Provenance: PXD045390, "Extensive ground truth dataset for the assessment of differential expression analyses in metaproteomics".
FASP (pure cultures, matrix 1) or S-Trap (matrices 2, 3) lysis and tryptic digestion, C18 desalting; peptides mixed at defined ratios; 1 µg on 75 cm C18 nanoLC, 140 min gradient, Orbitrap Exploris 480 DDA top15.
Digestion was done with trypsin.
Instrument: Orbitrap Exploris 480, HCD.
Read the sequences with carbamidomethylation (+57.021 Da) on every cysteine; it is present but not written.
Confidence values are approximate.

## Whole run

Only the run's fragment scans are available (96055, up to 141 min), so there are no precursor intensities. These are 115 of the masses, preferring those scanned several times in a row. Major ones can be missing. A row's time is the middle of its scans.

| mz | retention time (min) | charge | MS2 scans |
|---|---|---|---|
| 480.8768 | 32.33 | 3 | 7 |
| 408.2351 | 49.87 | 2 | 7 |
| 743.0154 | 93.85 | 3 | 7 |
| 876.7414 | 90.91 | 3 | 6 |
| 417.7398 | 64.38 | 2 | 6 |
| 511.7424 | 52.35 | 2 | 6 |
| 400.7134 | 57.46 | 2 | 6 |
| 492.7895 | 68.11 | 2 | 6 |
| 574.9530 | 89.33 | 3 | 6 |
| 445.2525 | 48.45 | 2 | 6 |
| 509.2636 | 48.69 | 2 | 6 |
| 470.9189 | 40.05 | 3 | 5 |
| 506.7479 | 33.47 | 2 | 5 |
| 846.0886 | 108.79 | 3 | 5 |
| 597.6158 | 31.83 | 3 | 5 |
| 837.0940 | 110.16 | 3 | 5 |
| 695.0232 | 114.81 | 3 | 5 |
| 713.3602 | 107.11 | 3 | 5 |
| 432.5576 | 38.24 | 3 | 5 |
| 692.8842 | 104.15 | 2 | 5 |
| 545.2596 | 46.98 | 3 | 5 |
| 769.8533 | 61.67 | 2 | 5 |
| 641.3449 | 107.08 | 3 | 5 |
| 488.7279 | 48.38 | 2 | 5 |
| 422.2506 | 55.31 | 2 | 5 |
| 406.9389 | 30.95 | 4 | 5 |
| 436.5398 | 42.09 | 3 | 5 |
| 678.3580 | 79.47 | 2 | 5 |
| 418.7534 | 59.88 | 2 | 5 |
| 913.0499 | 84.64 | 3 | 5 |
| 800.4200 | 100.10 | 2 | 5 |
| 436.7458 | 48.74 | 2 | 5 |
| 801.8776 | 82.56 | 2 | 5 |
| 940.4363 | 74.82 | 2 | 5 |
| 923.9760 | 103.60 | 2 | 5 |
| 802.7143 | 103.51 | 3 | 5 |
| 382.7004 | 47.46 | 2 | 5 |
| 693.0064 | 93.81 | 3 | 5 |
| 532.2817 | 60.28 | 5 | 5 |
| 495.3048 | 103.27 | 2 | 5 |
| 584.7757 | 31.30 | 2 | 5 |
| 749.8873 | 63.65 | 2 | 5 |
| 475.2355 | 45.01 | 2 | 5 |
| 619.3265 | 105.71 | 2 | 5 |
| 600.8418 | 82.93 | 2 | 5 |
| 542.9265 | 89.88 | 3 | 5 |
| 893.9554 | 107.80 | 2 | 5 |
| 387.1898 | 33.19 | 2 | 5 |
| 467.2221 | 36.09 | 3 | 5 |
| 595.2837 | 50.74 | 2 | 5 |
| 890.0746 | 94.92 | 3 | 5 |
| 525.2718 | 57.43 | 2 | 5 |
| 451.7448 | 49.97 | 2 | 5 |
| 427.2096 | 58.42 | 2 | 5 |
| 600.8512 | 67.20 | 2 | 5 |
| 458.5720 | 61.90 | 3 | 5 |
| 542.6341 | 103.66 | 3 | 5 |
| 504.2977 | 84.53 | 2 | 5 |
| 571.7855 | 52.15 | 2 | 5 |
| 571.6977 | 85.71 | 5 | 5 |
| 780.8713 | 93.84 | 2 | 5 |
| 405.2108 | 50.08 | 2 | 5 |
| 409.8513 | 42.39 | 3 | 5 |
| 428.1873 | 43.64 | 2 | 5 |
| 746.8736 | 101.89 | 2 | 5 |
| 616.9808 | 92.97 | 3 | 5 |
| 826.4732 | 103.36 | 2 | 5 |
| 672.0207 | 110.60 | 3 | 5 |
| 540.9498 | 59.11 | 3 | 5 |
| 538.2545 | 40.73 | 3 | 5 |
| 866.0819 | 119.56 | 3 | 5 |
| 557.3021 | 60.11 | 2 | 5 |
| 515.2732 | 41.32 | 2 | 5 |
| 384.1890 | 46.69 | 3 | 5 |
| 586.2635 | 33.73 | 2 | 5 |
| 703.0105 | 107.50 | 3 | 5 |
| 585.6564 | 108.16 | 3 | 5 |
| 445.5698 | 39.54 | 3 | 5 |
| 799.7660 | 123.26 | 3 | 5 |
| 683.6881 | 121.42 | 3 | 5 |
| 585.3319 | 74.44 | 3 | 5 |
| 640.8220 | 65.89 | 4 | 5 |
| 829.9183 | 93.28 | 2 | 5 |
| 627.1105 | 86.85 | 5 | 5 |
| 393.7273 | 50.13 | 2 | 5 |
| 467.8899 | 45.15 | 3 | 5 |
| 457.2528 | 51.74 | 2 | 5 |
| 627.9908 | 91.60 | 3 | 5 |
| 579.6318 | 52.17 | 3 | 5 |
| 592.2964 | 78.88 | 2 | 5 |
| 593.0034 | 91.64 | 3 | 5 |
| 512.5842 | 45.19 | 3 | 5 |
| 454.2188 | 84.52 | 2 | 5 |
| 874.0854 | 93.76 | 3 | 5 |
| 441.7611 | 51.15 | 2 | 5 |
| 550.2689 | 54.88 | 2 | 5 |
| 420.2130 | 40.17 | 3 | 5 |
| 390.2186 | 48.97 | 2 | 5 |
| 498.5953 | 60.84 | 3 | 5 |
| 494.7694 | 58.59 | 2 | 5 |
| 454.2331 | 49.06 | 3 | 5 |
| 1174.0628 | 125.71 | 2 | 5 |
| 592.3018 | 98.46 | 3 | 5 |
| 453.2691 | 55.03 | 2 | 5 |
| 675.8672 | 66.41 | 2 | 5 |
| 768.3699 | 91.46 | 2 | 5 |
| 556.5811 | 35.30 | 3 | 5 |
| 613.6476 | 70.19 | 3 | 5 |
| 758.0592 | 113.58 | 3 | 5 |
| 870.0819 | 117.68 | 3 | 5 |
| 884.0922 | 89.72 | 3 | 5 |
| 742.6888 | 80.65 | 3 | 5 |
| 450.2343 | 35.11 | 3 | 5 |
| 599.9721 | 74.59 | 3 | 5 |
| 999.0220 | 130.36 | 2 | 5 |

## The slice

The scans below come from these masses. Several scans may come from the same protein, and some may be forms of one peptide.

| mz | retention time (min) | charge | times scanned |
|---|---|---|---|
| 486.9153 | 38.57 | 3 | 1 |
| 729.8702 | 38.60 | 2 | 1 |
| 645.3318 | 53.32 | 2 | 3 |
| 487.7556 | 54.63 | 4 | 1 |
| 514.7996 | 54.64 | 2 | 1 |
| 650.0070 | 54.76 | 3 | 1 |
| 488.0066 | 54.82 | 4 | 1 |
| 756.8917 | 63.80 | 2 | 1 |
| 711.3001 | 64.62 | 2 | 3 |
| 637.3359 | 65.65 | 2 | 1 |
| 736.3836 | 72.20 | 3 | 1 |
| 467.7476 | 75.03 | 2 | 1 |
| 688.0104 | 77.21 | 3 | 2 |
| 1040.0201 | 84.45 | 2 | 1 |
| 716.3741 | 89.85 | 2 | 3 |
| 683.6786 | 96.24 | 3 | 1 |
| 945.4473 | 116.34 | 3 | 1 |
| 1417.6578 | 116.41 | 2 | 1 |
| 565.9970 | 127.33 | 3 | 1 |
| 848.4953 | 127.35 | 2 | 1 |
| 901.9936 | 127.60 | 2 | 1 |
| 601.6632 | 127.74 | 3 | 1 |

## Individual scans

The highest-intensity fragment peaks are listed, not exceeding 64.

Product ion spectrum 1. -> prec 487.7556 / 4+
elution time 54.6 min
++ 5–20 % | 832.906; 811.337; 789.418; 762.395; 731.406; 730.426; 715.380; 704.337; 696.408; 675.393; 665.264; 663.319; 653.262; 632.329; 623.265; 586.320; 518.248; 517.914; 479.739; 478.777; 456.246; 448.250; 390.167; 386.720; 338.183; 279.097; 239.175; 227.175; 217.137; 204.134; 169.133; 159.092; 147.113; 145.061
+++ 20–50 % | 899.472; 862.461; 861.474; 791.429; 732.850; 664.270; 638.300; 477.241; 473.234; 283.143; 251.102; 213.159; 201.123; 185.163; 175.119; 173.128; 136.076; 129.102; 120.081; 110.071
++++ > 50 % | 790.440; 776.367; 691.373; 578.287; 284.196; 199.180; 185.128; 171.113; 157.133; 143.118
Candidate: VAIISGGGAGHEPSHAGFVGK
How sure: probable, 90%
Protein: Dihydroxyacetone kinase (dhaK1, Q1MF84, Rhizobium johnstonii)
Fragment assignments:
  147.113 y1
  204.134 y2
  715.380 y7
  899.472 y9
  704.337 y15^2+
  732.850 y16^2+
  776.367 y17^2+
  517.914 y17^3+
  832.906 y18^2+
  171.113 b2
  284.196 b3
  129.102 y1-18
  143.118 a2
  110.071 imm. H
  120.081 imm. F
  518.248 y17^3+ isotope
Probable second peptide in the scan: IAVLTGTGSR (2+, m/z 487.78): y1 175.119, b2 185.128, y5 477.241, y6 578.287, y7 691.373, y8 790.440, y9 861.474

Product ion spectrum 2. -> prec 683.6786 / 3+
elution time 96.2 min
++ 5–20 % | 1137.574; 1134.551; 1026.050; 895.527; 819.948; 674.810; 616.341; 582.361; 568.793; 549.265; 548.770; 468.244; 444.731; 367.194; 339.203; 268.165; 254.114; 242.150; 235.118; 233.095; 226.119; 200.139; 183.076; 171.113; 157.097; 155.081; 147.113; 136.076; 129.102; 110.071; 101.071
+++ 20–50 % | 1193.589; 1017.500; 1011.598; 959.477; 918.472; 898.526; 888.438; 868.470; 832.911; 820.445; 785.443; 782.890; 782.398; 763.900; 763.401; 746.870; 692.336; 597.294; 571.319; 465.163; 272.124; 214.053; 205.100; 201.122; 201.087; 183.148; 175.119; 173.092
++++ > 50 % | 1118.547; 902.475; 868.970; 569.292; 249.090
Candidate: EAALTAAVEPHAWMPAVER
How sure: confident, 99%
Protein: Dihydroxyacetone kinase (dhaK1, Q1MF84, Rhizobium johnstonii)
Fragment assignments:
  175.119 y1
  571.319 y5
  888.438 y7
  959.477 y8
  548.770 y9^2+
  1193.589 y10
  597.294 y10^2+
  746.870 y13^2+
  832.911 y15^2+
  201.087 b2
  272.124 b3
  183.076 b2-18
  254.114 b3-18
  367.194 b4-18
  468.244 b5-18
  173.092 a2
  242.150 internal-AAV
  268.165 internal-PAV
  110.071 imm. H
Probable second peptide in the scan: TM[Oxidation]TDPLGDMLTR (2+, m/z 683.82): b2 249.090, b4 465.163, y6 692.336, y8 902.475, y9 1017.500, y10 1118.547

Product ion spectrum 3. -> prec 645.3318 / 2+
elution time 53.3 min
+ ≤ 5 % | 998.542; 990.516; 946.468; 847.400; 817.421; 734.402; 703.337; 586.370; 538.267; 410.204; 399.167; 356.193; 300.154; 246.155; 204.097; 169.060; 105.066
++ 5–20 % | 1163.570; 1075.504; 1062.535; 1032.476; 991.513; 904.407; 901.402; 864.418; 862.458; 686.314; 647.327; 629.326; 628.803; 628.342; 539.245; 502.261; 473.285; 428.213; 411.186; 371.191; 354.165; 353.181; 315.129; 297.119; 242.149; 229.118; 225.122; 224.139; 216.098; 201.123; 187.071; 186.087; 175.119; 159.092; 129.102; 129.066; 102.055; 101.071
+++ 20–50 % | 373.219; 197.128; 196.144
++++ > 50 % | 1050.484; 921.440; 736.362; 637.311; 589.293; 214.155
Candidate: VEAEQM[Oxidation]IVQAR
How sure: likely, 80%
Lower-ranked matches: VEAQEM[Oxidation]IVQAR [unlikely, 10%]
The peaks leave doubt about the order of one residue pair.
Protein: Transcription termination/antitermination protein NusA (nusA, Q1MN37, Rhizobium johnstonii), if the peptide is right
Fragment assignments (top candidate):
  175.119 y1
  246.155 y2
  473.285 y4
  586.370 y5
  990.516 y8
  229.118 b2
  300.154 b3
  411.186 b4-18
  539.245 b5-18
  201.123 a2
  101.071 imm. Q
  102.055 imm. E
  991.513 y8 isotope
Probable second peptide in the scan: QIEGQFSEPTR (2+, m/z 646.32): b2 242.149, b3 371.191, y3 373.219, b4 428.213, y4 502.261, y5 589.293, b6 703.337, y6 736.362, y7 864.418, y8 921.440, y9 1050.484, y10 1163.570

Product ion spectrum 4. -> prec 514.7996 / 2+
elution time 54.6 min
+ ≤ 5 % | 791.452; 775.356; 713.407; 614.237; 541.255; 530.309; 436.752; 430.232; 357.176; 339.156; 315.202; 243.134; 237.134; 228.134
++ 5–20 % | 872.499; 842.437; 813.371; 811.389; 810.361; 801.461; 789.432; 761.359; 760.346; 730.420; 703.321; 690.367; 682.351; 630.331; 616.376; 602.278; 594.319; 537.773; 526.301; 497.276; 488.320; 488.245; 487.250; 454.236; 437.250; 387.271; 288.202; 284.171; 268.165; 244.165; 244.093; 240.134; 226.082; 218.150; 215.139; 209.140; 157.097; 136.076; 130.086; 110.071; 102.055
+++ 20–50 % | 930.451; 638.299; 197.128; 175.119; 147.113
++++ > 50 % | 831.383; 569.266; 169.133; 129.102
Candidate: GVAGTLFVHK
How sure: likely, 70%
Lower-ranked matches: something unlisted [unlikely, 30%]
Protein: Dihydroxyacetone kinase (dhaK1, Q1MF84, Rhizobium johnstonii), if the peptide is right
Fragment assignments:
  147.113 y1
  284.171 y2
  530.309 y4
  801.461 y7
  872.499 y8
  436.752 y8^2+
  157.097 b2
  228.134 b3
  130.086 y1-17
  129.102 a2
  110.071 imm. H
Probable second peptide in the scan: REPADIENQTVIR (3+, m/z 514.27): y1 175.119, y2 288.202, y3 387.271, y4 488.320, b5 569.266, y5 616.376, b6 682.351, y6 730.420, b7 811.389

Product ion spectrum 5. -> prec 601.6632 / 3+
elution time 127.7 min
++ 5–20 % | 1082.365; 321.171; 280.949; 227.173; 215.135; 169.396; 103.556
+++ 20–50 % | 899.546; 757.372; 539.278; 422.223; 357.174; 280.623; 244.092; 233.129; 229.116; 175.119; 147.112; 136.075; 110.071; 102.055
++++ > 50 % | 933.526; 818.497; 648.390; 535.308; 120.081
Candidate: ENIVTEALDGLLLTSSK
How sure: confident, 99%
Protein: Dihydroxyacetone kinase (dhaK1, Q1MF84, Rhizobium johnstonii)
Fragment assignments:
  147.112 y1
  321.171 y3
  422.223 y4
  535.308 y5
  648.390 y6
  818.497 y8
  933.526 y9
  244.092 b2
  357.174 b3
  757.372 b7
  539.278 b5-18
  102.055 a1
  227.173 internal-LL
  229.116 internal-LD

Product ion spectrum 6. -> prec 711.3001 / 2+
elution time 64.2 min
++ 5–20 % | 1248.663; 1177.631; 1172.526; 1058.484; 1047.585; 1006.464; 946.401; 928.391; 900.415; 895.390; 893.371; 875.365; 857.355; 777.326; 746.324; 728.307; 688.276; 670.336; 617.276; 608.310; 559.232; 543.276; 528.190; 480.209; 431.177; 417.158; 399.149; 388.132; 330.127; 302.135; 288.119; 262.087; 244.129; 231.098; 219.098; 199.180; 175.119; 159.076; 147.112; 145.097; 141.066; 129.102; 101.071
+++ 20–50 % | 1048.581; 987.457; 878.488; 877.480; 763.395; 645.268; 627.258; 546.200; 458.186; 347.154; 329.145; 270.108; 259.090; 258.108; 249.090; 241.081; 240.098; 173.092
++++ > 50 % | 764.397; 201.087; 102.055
Candidate: GTEEEVTEAEQEA
How sure: confident, 99%
Protein: Transcription termination/antitermination protein NusA (nusA, Q1MN37, Rhizobium johnstonii)
Fragment assignments:
  219.098 y2
  347.154 y3
  777.326 y7
  159.076 b2
  288.119 b3
  417.158 b4
  546.200 b5
  645.268 b6
  746.324 b7
  875.365 b8
  946.401 b9
  201.087 y2-18
  329.145 y3-18
  330.127 y3-17
  458.186 y4-18
  141.066 b2-18
  270.108 b3-18
  399.149 b4-18
  528.190 b5-18
  627.258 b6-18
  728.307 b7-18
  857.355 b8-18
  928.391 b9-18
  617.276 a6
  302.135 internal-TEA
  388.132 internal-EEE
  431.177 internal-TEAE
  101.071 imm. Q
  102.055 imm. E

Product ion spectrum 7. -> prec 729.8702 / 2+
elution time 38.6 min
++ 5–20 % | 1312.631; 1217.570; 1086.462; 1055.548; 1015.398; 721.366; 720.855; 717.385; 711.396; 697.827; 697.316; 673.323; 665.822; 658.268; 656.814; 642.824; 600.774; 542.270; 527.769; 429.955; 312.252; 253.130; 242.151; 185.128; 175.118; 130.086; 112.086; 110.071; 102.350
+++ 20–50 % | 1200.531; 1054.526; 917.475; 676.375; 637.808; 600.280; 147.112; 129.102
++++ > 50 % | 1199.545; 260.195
Candidate: IAGYHAERGEDLK
How sure: confident, 99%
Protein: Dihydroxyacetone kinase (dhaK1, Q1MF84, Rhizobium johnstonii)
Fragment assignments:
  147.112 y1
  260.195 y2
  717.385 y6
  917.475 y8
  1054.526 y9
  527.769 y9^2+
  1217.570 y10
  637.808 y11^2+
  673.323 y12^2+
  185.128 b2
  242.151 b3
  542.270 b5
  1199.545 b11
  600.280 b11^2+
  1312.631 b12
  656.814 b12^2+
  129.102 y1-18
  130.086 y1-17
  600.774 y10-17^2+
  720.855 prec-18^2+
  721.366 prec-17^2+
  110.071 imm. H
  112.086 imm. R-17

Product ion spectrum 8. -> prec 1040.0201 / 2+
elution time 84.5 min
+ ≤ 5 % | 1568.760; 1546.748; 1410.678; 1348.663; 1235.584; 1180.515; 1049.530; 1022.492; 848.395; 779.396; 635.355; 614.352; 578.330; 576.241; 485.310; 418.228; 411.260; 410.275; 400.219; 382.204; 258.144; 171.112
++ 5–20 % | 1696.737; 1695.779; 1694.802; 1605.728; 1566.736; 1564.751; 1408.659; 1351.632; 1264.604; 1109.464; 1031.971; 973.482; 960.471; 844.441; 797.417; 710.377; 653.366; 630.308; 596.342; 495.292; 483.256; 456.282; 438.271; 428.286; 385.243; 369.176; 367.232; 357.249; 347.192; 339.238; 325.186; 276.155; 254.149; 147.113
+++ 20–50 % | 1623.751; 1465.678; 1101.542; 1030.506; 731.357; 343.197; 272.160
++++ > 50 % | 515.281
Candidate: IGTLAGTGGSYAGEITDPAAEK
How sure: confident, 99%
Protein: DUF2147 domain-containing protein (RL1479, Q1MJ86, Rhizobium johnstonii)
Fragment assignments:
  147.113 y1
  276.155 y2
  347.192 y3
  418.228 y4
  515.281 y5
  630.308 y6
  731.357 y7
  844.441 y8
  973.482 y9
  1030.506 y10
  1101.542 y11
  1264.604 y12
  1351.632 y13
  1408.659 y14
  1465.678 y15
  1566.736 y16
  1623.751 y17
  171.112 b2
  272.160 b3
  385.243 b4
  456.282 b5
  614.352 b7
  1049.530 b12
  1235.584 b14
  1348.663 b15
  1564.751 b17
  258.144 y2-18
  400.219 y4-18
  1605.728 y17-18
  254.149 b3-18
  367.232 b4-18
  438.271 b5-18
  495.292 b6-18
  596.342 b7-18
  653.366 b8-18
  710.377 b9-18
  797.417 b10-18
  960.471 b11-18
  1546.748 b17-18
  357.249 a4
  428.286 a5
  343.197 internal-GTLA
  369.176 internal-PAAE

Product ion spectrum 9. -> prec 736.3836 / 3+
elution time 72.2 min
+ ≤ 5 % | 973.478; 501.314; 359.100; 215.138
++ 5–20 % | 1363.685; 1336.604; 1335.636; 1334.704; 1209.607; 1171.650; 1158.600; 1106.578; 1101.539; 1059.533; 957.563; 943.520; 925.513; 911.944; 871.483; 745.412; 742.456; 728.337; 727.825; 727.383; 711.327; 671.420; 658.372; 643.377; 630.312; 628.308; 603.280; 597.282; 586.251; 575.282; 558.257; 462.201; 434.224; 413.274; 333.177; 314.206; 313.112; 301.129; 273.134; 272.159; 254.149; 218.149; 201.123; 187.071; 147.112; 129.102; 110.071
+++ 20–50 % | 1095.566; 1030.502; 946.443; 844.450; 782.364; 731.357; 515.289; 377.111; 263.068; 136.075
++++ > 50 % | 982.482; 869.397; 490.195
Relative to scan 8, the neutral mass is about 128.10 Da heavier. Recurring here: scan 8's y1, y5, y6, y7, y8, y9, y10 and y11. Shifted by that mass: that scan's b7 to 742.456 (b8 here), b14 to 1363.685 (b15 here).
Candidate: KIGTLAGTGGSYAGEITDPAAEK
How sure: probable, 90%
Protein: DUF2147 domain-containing protein (RL1479, Q1MJ86, Rhizobium johnstonii)
Fragment assignments:
  147.112 y1
  515.289 y5
  630.312 y6
  731.357 y7
  844.450 y8
  973.478 y9
  1030.502 y10
  1101.539 y11
  742.456 b8
  943.520 b11
  1106.578 b12
  1363.685 b15
  129.102 y1-18
  946.443 y20-17^2+
  925.513 b11-18
  254.149 internal-IGT-18
  272.159 internal-IGT
  136.075 imm. Y
Probable second peptide in the scan: M[Oxidation]DNLLSANYTDAK (2+, m/z 736.34): y2 218.149, b2 263.068, y3 333.177, b3 377.111, y4 434.224, b4 490.195, b5 603.280, y6 711.327, y7 782.364, y8 869.397, y9 982.482, y10 1095.566, y11 1209.607

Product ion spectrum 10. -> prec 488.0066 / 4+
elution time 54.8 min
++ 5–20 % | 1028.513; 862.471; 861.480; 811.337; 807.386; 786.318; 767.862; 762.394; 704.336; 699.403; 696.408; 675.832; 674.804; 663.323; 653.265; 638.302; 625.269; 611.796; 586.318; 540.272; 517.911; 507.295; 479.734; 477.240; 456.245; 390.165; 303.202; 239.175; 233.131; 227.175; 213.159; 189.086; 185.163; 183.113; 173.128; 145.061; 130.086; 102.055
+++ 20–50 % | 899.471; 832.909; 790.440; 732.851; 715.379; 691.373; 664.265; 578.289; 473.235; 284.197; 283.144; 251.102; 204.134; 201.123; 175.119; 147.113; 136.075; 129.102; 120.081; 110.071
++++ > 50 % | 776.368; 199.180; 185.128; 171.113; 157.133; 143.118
Candidate: VAIISGGGAGHEPSHAGFVGK with an M+1 precursor
How sure: confident, 99%
Protein: Dihydroxyacetone kinase (dhaK1, Q1MF84, Rhizobium johnstonii)
Fragment assignments:
  147.113 y1
  204.134 y2
  303.202 y3
  507.295 y5
  899.471 y9
  1028.513 y10
  611.796 y12^2+
  675.832 y14^2+
  704.336 y15^2+
  732.851 y16^2+
  776.368 y17^2+
  517.911 y17^3+
  832.909 y18^2+
  171.113 b2
  284.197 b3
  129.102 y1-18
  130.086 y1-17
  143.118 a2
  145.061 internal-SG
  157.133 internal-AI-28
  173.128 internal-IS-28
  183.113 internal-IS-18
  185.128 internal-AI
  199.180 internal-II-28
  201.123 internal-IS
  227.175 internal-II
  102.055 imm. E
  110.071 imm. H
  120.081 imm. F

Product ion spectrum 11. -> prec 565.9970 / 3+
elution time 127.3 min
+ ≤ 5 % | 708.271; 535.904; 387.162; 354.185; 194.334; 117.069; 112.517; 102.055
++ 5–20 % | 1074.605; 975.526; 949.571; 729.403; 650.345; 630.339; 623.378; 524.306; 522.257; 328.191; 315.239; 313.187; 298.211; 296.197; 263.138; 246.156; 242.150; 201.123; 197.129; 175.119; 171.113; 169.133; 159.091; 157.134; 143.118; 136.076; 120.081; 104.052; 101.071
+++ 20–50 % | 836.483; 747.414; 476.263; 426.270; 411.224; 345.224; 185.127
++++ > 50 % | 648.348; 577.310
Candidate: IALQPVVDIVATMVAR
How sure: confident, 99%
Protein: Dihydroxyacetone kinase (dhaK1, Q1MF84, Rhizobium johnstonii)
Fragment assignments:
  175.119 y1
  246.156 y2
  345.224 y3
  476.263 y4
  577.310 y5
  648.348 y6
  747.414 y7
  975.526 y9
  1074.605 y10
  185.127 b2
  298.211 b3
  426.270 b4
  836.483 b8
  949.571 b9
  630.339 y6-18
  729.403 y7-18
  157.134 a2
  143.118 internal-VA-28
  169.133 internal-PV-28
  171.113 internal-VA
  197.129 internal-PV
  242.150 internal-LQ
  296.197 internal-PVV
  313.187 internal-ALQ
  411.224 internal-PVVD
  524.306 internal-PVVDI
  623.378 internal-PVVDIV
  101.071 imm. Q
  104.052 imm. M

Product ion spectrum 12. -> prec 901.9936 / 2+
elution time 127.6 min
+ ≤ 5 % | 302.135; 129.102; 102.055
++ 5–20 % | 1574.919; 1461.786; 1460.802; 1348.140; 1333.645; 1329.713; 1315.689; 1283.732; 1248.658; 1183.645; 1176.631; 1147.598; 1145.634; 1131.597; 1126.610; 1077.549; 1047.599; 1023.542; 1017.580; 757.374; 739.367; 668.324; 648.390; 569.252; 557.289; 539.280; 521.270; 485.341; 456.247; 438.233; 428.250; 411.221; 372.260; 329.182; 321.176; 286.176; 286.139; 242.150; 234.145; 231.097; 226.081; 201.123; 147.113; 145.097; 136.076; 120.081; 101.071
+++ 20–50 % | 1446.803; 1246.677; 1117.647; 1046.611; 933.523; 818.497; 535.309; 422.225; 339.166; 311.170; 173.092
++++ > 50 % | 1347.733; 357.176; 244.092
Same neutral mass as scan 5, at another charge and at about the same time. Recurring here: scan 5's b7, y1, y3, y4, y5, y6, y8 and y9.
Candidate: ENIVTEALDGLLLTSSK
How sure: confident, 99%
Protein: Dihydroxyacetone kinase (dhaK1, Q1MF84, Rhizobium johnstonii)
Fragment assignments:
  147.113 y1
  234.145 y2
  321.176 y3
  422.225 y4
  535.309 y5
  648.390 y6
  818.497 y8
  933.523 y9
  1046.611 y10
  1117.647 y11
  1246.677 y12
  1347.733 y13
  1446.803 y14
  244.092 b2
  357.176 b3
  456.247 b4
  557.289 b5
  757.374 b7
  129.102 y1-18
  1329.713 y13-18
  226.081 b2-18
  339.166 b3-18
  438.233 b4-18
  539.280 b5-18
  668.324 b6-18
  739.367 b7-18
  102.055 a1
  329.182 a3
  428.250 a4
  201.123 internal-VT
  231.097 internal-TE
  286.139 internal-LDG
  302.135 internal-TEA

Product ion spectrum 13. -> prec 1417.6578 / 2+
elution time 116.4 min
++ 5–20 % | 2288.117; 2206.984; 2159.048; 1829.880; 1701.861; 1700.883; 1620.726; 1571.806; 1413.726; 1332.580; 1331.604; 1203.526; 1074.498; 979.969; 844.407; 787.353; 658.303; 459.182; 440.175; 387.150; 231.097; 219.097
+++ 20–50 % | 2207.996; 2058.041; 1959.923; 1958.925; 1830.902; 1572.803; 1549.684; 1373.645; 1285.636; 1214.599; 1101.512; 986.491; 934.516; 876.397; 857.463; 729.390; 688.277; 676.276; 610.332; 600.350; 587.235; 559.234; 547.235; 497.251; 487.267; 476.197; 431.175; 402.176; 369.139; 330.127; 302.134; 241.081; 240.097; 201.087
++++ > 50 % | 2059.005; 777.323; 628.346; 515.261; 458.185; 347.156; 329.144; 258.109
Relative to scan 6, this peptide measures about 1412.72 Da heavier. Recurring here: scan 6's y2, y3 and y7. Moved by the same mass: scan 6's b2 to 1571.806 (b15 here), b4 to 1829.880 (b17 here), b5 to 1958.925 (b18 here), b7 to 2159.048 (b20 here), b8 to 2288.117 (b21 here).
Candidate: LSAGWITQEDLAKGTEEEVTEAEQEA
How sure: confident, 99%
Protein: Transcription termination/antitermination protein NusA (nusA, Q1MN37, Rhizobium johnstonii)
Fragment assignments:
  219.097 y2
  347.156 y3
  476.197 y4
  547.235 y5
  676.276 y6
  777.323 y7
  876.397 y8
  1549.684 y14
  1620.726 y15
  2206.984 y20
  515.261 b5
  628.346 b6
  729.390 b7
  857.463 b8
  986.491 b9
  1101.512 b10
  1214.599 b11
  1285.636 b12
  1413.726 b13
  1571.806 b15
  1829.880 b17
  1958.925 b18
  979.969 b18^2+
  2159.048 b20
  2288.117 b21
  201.087 y2-18
  329.144 y3-18
  330.127 y3-17
  458.185 y4-18
  497.251 b5-18
  610.332 b6-18
  487.267 a5
  600.350 a6
  231.097 internal-TE
  240.097 internal-QE-18
  258.109 internal-QE
  302.134 internal-TEA
  369.139 internal-EQE-18
  387.150 internal-EQE
  402.176 internal-SAGW
  431.175 internal-TEAE
  1572.803 b15 isotope
  1959.923 b18 isotope
  2207.996 y20 isotope

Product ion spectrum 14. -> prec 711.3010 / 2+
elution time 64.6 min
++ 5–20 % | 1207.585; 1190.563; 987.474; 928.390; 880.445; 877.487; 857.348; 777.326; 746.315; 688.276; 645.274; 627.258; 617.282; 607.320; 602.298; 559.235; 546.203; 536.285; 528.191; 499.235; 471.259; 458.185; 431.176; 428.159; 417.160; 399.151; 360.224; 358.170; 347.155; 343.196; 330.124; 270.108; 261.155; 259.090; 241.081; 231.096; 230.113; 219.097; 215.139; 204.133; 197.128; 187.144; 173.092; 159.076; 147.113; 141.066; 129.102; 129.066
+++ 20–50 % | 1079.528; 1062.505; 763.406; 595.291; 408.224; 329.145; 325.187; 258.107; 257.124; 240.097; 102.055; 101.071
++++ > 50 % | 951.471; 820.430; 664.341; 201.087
The same precursor as scan 6 and at about the same time. Recurring here: scan 6's b2, b4, b5, b6, b7, y2, y3 and y7.
Candidate: GTEEEVTEAEQEA
How sure: confident, 99%
Protein: Transcription termination/antitermination protein NusA (nusA, Q1MN37, Rhizobium johnstonii)
Fragment assignments:
  219.097 y2
  347.155 y3
  777.326 y7
  159.076 b2
  417.160 b4
  546.203 b5
  645.274 b6
  746.315 b7
  201.087 y2-18
  329.145 y3-18
  458.185 y4-18
  141.066 b2-18
  270.108 b3-18
  399.151 b4-18
  528.191 b5-18
  627.258 b6-18
  857.348 b8-18
  928.390 b9-18
  431.176 internal-TEAE
  101.071 imm. Q
  102.055 imm. E
Probable second peptide in the scan: LTQQMGVGAQFGGK (2+, m/z 711.36): y1 147.113, y2 204.133, b2 215.139, y3 261.155, b3 343.196, y4 408.224, y5 536.285, b5 602.298, y6 607.320, y7 664.341, y8 763.406, y9 820.430, y10 951.471, y11 1079.528, y12 1207.585

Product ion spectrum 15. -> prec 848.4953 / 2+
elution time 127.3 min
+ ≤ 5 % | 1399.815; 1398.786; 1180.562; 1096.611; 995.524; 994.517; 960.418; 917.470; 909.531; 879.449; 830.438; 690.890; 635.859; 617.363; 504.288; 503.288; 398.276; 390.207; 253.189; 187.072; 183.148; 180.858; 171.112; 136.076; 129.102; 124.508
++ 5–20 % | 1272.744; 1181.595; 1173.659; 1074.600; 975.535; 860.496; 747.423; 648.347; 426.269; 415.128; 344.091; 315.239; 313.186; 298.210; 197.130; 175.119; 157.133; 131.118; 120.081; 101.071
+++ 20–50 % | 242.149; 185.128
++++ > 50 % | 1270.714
The same neutral mass as scan 11, at another charge and at about the same time. Recurring here: that scan's b2, b3, b4, y1, y6, y7, y9 and y10.
Candidate: IALQPVVDIVATMVAR
How sure: confident, 99%
Protein: Dihydroxyacetone kinase (dhaK1, Q1MF84, Rhizobium johnstonii)
Fragment assignments:
  175.119 y1
  648.347 y6
  747.423 y7
  860.496 y8
  975.535 y9
  1074.600 y10
  1173.659 y11
  1270.714 y12
  635.859 y12^2+
  1398.786 y13
  185.128 b2
  298.210 b3
  426.269 b4
  690.890 y13-18^2+
  157.133 a2
  398.276 a4
  171.112 internal-VA
  197.130 internal-PV
  242.149 internal-LQ
  313.186 internal-ALQ
  101.071 imm. Q

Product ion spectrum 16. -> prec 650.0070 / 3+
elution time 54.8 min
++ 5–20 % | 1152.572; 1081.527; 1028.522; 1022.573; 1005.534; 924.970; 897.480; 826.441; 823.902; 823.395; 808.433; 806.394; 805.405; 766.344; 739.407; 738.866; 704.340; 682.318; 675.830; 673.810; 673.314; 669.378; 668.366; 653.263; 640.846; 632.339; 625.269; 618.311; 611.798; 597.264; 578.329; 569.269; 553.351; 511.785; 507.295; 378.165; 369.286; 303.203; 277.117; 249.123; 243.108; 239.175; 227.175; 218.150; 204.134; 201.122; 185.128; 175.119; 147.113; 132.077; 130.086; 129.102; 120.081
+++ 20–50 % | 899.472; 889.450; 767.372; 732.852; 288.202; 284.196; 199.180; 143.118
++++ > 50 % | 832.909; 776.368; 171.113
The same neutral mass as scan 1, in a different charge state and at about the same time. Recurring here: scan 1's b3, y1, y2, y9, y15^2+, y16^2+, y17^2+ and y18^2+.
Candidate: VAIISGGGAGHEPSHAGFVGK
How sure: confident, 99%
Protein: Dihydroxyacetone kinase (dhaK1, Q1MF84, Rhizobium johnstonii)
Fragment assignments:
  147.113 y1
  204.134 y2
  303.203 y3
  507.295 y5
  578.329 y6
  899.472 y9
  1028.522 y10
  611.798 y12^2+
  675.830 y14^2+
  704.340 y15^2+
  732.852 y16^2+
  776.368 y17^2+
  832.909 y18^2+
  889.450 y19^2+
  924.970 y20^2+
  171.113 b2
  284.196 b3
  129.102 y1-18
  130.086 y1-17
  823.902 y18-18^2+
  143.118 a2
  185.128 internal-AI
  199.180 internal-II-28
  201.122 internal-IS
  227.175 internal-II
  243.108 internal-GGGA
  120.081 imm. F

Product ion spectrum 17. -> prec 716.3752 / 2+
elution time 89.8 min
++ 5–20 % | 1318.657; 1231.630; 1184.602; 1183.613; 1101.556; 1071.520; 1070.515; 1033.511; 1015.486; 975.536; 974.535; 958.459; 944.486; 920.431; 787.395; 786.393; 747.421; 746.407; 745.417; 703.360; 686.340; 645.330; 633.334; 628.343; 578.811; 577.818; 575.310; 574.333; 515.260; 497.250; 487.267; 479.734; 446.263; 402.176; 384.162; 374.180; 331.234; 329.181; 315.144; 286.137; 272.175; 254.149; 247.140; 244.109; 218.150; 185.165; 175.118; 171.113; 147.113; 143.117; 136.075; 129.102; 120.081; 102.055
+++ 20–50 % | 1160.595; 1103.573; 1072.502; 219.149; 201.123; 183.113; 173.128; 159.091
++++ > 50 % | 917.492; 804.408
Compared with scan 13, this peptide measures about 1402.57 Da lighter. Shared peaks include that scan's b5 and b6. Shifted by that mass: scan 13's y20 to 804.408 (y7 here).
Candidate: LSAGWITQEDLAK
How sure: confident, 99%
Protein: Transcription termination/antitermination protein NusA (nusA, Q1MN37, Rhizobium johnstonii)
Fragment assignments:
  147.113 y1
  218.150 y2
  331.234 y3
  446.263 y4
  703.360 y6
  804.408 y7
  917.492 y8
  1103.573 y9
  1160.595 y10
  1231.630 y11
  1318.657 y12
  201.123 b2
  329.181 b4
  515.260 b5
  628.343 b6
  129.102 y1-18
  686.340 y6-17
  786.393 y7-18
  183.113 b2-18
  254.149 b3-18
  497.250 b5-18
  173.128 a2
  487.267 a5
  244.109 internal-GW
  315.144 internal-AGW
  402.176 internal-SAGW
  102.055 imm. E
  159.091 imm. W

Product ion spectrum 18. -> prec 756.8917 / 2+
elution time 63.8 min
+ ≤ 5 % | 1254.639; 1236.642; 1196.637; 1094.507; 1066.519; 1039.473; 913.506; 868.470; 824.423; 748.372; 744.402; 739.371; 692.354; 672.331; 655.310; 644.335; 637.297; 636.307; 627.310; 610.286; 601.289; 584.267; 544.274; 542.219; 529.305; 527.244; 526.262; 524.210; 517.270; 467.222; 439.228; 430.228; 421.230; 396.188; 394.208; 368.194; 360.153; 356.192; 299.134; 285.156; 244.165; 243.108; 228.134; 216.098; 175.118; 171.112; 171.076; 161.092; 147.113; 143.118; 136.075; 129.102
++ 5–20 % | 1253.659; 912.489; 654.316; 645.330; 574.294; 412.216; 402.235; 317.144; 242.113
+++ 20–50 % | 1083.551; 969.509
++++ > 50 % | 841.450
Candidate: TSAGLNGAPVAGDNLR
How sure: confident, 99%
Protein: Dihydroxyacetone kinase (dhaK1, Q1MF84, Rhizobium johnstonii)
Fragment assignments:
  175.118 y1
  517.270 y4
  574.294 y5
  645.330 y6
  744.402 y7
  841.450 y8
  421.230 y8^2+
  912.489 y9
  969.509 y10
  1083.551 y11
  1196.637 y12
  1253.659 y13
  317.144 b4
  430.228 b5
  544.274 b6
  601.289 b7
  672.331 b8
  824.423 y8-17
  1066.519 y11-17
  1236.642 y13-17
  171.076 b2-18
  242.113 b3-18
  299.134 b4-18
  412.216 b5-18
  526.262 b6-18
  527.244 b6-17
  584.267 b7-17
  654.316 b8-18
  655.310 b8-17
  1094.507 b13-17
  161.092 a2
  402.235 a5
  644.335 a8
  748.372 prec-17^2+
  143.118 internal-GL-28
  171.112 internal-GL
  216.098 internal-SAG
  228.134 internal-LN
  243.108 internal-NGA
  285.156 internal-GLN
  356.192 internal-AGLN

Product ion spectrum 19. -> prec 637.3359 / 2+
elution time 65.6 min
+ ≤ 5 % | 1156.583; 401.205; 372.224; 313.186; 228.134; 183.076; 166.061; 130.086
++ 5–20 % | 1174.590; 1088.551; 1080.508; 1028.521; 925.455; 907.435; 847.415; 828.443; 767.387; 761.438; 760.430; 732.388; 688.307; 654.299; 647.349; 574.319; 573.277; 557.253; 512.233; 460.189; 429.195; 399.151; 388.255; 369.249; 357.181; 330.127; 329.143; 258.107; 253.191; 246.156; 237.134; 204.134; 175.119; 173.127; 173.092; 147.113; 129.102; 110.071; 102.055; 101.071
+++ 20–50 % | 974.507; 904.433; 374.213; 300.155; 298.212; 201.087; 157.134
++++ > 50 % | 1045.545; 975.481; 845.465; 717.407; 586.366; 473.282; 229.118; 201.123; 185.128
Candidate: VEAEQMIVQAR
How sure: confident, 99%
Protein: Transcription termination/antitermination protein NusA (nusA, Q1MN37, Rhizobium johnstonii)
Fragment assignments:
  175.119 y1
  246.156 y2
  374.213 y3
  473.282 y4
  586.366 y5
  717.407 y6
  845.465 y7
  974.507 y8
  1045.545 y9
  1174.590 y10
  229.118 b2
  300.155 b3
  429.195 b4
  557.253 b5
  828.443 y7-17
  1156.583 y10-18
  201.123 a2
  401.205 a4
  173.092 internal-EA-28
  183.076 internal-EA-18
  201.087 internal-EA
  228.134 internal-VQ
  258.107 internal-EQ
  329.143 internal-AEQ
  330.127 internal-EAE
  460.189 internal-AEQM
  101.071 imm. Q
  102.055 imm. E
Probable second peptide in the scan: LVHGSCLASIGAVSNPDHANINDGK (4+, m/z 637.31): y1 147.113, y2 204.134, b6 654.299, b7 767.387, b9 925.455, y10 1080.508

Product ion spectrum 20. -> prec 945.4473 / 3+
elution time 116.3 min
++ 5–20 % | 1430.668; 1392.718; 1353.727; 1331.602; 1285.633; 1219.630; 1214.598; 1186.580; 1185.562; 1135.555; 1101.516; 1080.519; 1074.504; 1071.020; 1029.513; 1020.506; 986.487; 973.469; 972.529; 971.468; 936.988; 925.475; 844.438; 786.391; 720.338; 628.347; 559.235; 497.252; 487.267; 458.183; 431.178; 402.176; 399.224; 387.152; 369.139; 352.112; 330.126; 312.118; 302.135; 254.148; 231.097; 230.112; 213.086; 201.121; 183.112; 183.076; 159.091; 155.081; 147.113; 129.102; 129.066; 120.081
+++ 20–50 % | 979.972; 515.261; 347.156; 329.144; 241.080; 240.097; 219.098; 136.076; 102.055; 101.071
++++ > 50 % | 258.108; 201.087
Same neutral mass as scan 13, at another charge and at about the same time. Shared peaks include scan 13's b6, b9, b10, b11, b12, b18^2+, y2 and y3.
Candidate: LSAGWITQEDLAKGTEEEVTEAEQEA
How sure: probable, 90%
Protein: Transcription termination/antitermination protein NusA (nusA, Q1MN37, Rhizobium johnstonii)
Fragment assignments:
  219.098 y2
  347.156 y3
  201.121 b2
  515.261 b5
  628.347 b6
  986.487 b9
  1101.516 b10
  1214.598 b11
  1285.633 b12
  786.391 b15^2+
  979.972 b18^2+
  1029.513 b19^2+
  201.087 y2-18
  329.144 y3-18
  330.126 y3-17
  458.183 y4-18
  183.112 b2-18
  254.148 b3-18
  497.252 b5-18
  971.468 b18-17^2+
  1020.506 b19-18^2+
  1071.020 b20-18^2+
  1135.555 b21-18^2+
  487.267 a5
  129.066 internal-AG
  213.086 internal-TE-18
  230.112 internal-TQ
  231.097 internal-TE
  240.097 internal-QE-18
  258.108 internal-QE
  302.135 internal-TEA
  369.139 internal-EQE-18
  387.152 internal-EQE
  402.176 internal-SAGW
  431.178 internal-TEAE
  101.071 imm. Q
  102.055 imm. E
  159.091 imm. W

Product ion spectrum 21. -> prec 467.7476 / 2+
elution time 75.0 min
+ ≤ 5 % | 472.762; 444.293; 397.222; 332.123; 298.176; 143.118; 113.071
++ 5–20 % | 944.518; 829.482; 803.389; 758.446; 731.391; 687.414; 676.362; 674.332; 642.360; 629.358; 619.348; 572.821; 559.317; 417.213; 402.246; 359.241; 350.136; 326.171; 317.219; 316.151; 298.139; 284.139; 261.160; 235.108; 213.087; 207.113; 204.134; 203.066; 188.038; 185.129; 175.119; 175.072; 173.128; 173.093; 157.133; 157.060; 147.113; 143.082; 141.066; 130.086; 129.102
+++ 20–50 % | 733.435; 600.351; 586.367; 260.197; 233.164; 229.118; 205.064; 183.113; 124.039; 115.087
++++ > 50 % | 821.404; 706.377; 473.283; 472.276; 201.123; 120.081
Candidate: LDSFPDIK
How sure: confident, 99%
Protein: Dihydroxyacetone kinase (dhaK1, Q1MF84, Rhizobium johnstonii)
Fragment assignments:
  147.113 y1
  260.197 y2
  472.276 y4
  619.348 y5
  706.377 y6
  821.404 y7
  229.118 b2
  316.151 b3
  129.102 y1-18
  130.086 y1-17
  803.389 y7-18
  298.139 b3-18
  201.123 a2
  175.072 internal-DS-28
  203.066 internal-DS
  207.113 internal-SF-28
  213.087 internal-PD
  235.108 internal-SF
  326.171 internal-PDI
  332.123 internal-DSF-18
  350.136 internal-DSF
  120.081 imm. F
Probable second peptide in the scan: AALSLDAAKDVVAR (3+, m/z 467.27): b2 143.082, y1 175.119, y4 444.293, y5 559.317, y6 687.414, y7 758.446, y9 944.518

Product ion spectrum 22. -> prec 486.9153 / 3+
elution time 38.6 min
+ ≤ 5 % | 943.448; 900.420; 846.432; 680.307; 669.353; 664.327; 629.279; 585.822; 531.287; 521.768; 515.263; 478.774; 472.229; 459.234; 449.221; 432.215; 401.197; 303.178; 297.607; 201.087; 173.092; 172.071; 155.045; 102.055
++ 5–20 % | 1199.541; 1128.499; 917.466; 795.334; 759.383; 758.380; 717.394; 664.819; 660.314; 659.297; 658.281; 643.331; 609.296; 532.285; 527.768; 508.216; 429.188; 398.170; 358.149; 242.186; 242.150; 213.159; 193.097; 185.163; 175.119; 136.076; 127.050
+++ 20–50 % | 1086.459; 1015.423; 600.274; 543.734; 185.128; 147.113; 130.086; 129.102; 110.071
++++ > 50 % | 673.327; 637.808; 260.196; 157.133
Same neutral mass as scan 7, in a different charge state and at about the same time. Shared peaks include scan 7's b11^2+, y1, y2, y6, y8, y9^2+, y11^2+ and y12^2+.
Candidate: IAGYHAERGEDLK
How sure: confident, 99%
Protein: Dihydroxyacetone kinase (dhaK1, Q1MF84, Rhizobium johnstonii)
Fragment assignments:
  147.113 y1
  260.196 y2
  717.394 y6
  846.432 y7
  917.466 y8
  459.234 y8^2+
  527.768 y9^2+
  609.296 y10^2+
  637.808 y11^2+
  673.327 y12^2+
  449.221 y12^3+
  185.128 b2
  242.150 b3
  1199.541 b11
  600.274 b11^2+
  129.102 y1-18
  130.086 y1-17
  242.186 y2-18
  664.327 y12-18^2+
  664.819 y12-17^2+
  157.133 a2
  173.092 internal-AE-28
  201.087 internal-AE
  358.149 internal-GYH
  429.188 internal-AGYH
  102.055 imm. E
  110.071 imm. H
  136.076 imm. Y

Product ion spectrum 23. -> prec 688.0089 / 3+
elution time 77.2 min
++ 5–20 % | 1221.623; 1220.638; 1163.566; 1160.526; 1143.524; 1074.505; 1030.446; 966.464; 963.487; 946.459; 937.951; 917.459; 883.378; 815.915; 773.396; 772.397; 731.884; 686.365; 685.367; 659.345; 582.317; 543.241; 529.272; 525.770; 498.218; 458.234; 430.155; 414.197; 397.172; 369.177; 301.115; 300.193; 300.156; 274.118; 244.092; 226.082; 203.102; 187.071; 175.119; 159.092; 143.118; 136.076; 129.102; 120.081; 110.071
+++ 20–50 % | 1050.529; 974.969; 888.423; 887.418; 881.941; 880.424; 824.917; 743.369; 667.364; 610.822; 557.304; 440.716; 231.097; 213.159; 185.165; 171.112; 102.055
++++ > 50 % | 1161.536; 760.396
Candidate: LGENEGELGLGIHGEPGVER
How sure: confident, 99%
Protein: Dihydroxyacetone kinase (dhaK1, Q1MF84, Rhizobium johnstonii)
Fragment assignments:
  175.119 y1
  557.304 y5
  743.369 y7
  880.424 y8
  440.716 y8^2+
  1050.529 y10
  525.770 y10^2+
  582.317 y11^2+
  1220.638 y12
  610.822 y12^2+
  667.364 y13^2+
  731.884 y14^2+
  760.396 y15^2+
  824.917 y16^2+
  881.941 y17^2+
  946.459 y18^2+
  974.969 y19^2+
  171.112 b2
  300.156 b3
  414.197 b4
  543.241 b5
  815.915 y16-18^2+
  937.951 y18-17^2+
  966.464 y19-17^2+
  397.172 b4-17
  143.118 a2
  187.071 internal-GE
  226.082 internal-EN-18
  244.092 internal-EN
  301.115 internal-GEN
  430.155 internal-GENE
  102.055 imm. E
  110.071 imm. H
Probable second peptide in the scan: VISWDSGVAPEGR (2+, m/z 686.85): b2 213.159, b3 300.193, y4 458.234, y5 529.272, y8 772.397, y9 887.418, y11 1160.526

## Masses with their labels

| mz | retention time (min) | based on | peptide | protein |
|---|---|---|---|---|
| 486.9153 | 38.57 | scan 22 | IAGYHAERGEDLK | dhaK1 |
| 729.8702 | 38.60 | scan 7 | IAGYHAERGEDLK | dhaK1 |
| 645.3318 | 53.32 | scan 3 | VEAEQM[Oxidation]IVQAR (uncertain) | nusA, if the peptide is right |
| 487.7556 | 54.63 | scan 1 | VAIISGGGAGHEPSHAGFVGK | dhaK1 |
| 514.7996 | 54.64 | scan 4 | GVAGTLFVHK (uncertain) | dhaK1, if the peptide is right |
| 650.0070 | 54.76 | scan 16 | VAIISGGGAGHEPSHAGFVGK | dhaK1 |
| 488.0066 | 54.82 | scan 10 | VAIISGGGAGHEPSHAGFVGK with an M+1 precursor | dhaK1 |
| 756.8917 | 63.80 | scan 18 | TSAGLNGAPVAGDNLR | dhaK1 |
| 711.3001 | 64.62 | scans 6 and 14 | GTEEEVTEAEQEA | nusA |
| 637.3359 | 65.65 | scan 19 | VEAEQMIVQAR | nusA |
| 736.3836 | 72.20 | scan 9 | KIGTLAGTGGSYAGEITDPAAEK | DUF2147 domain-containing protein (Q1MJ86) |
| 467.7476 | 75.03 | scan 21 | LDSFPDIK | dhaK1 |
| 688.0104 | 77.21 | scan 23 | LGENEGELGLGIHGEPGVER | dhaK1 |
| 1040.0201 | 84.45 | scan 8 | IGTLAGTGGSYAGEITDPAAEK | DUF2147 domain-containing protein (Q1MJ86) |
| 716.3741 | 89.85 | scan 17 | LSAGWITQEDLAK | nusA |
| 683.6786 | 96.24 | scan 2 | EAALTAAVEPHAWMPAVER | dhaK1 |
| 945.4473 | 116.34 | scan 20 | LSAGWITQEDLAKGTEEEVTEAEQEA | nusA |
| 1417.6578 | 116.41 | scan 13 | LSAGWITQEDLAKGTEEEVTEAEQEA | nusA |
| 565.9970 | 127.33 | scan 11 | IALQPVVDIVATMVAR | dhaK1 |
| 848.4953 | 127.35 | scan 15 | IALQPVVDIVATMVAR | dhaK1 |
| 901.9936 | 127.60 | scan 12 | ENIVTEALDGLLLTSSK | dhaK1 |
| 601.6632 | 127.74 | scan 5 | ENIVTEALDGLLLTSSK | dhaK1 |

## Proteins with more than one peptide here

- Scans 1, 2, 5, 7, 10, 11, 12, 15, 16, 18, 21, 22 and 23: 8 peptides of Dihydroxyacetone kinase (dhaK1, Q1MF84, Rhizobium johnstonii). These scans cover residues 9-25, 31-38, 50-70, 160-172, 206-241, 313-331 and 342-357 of its 546 residues. Scan 4 may belong here too.
- Scans 6, 13, 14, 17, 19 and 20: 4 peptides of Transcription termination/antitermination protein NusA (nusA, Q1MN37, Rhizobium johnstonii). These scans cover residues 497-533 of its 533 residues. Scan 3 may belong here too.
- Scans 8 and 9: 2 peptides of DUF2147 domain-containing protein (RL1479, Q1MJ86, Rhizobium johnstonii). These scans cover residues 57-79 of its 111 residues.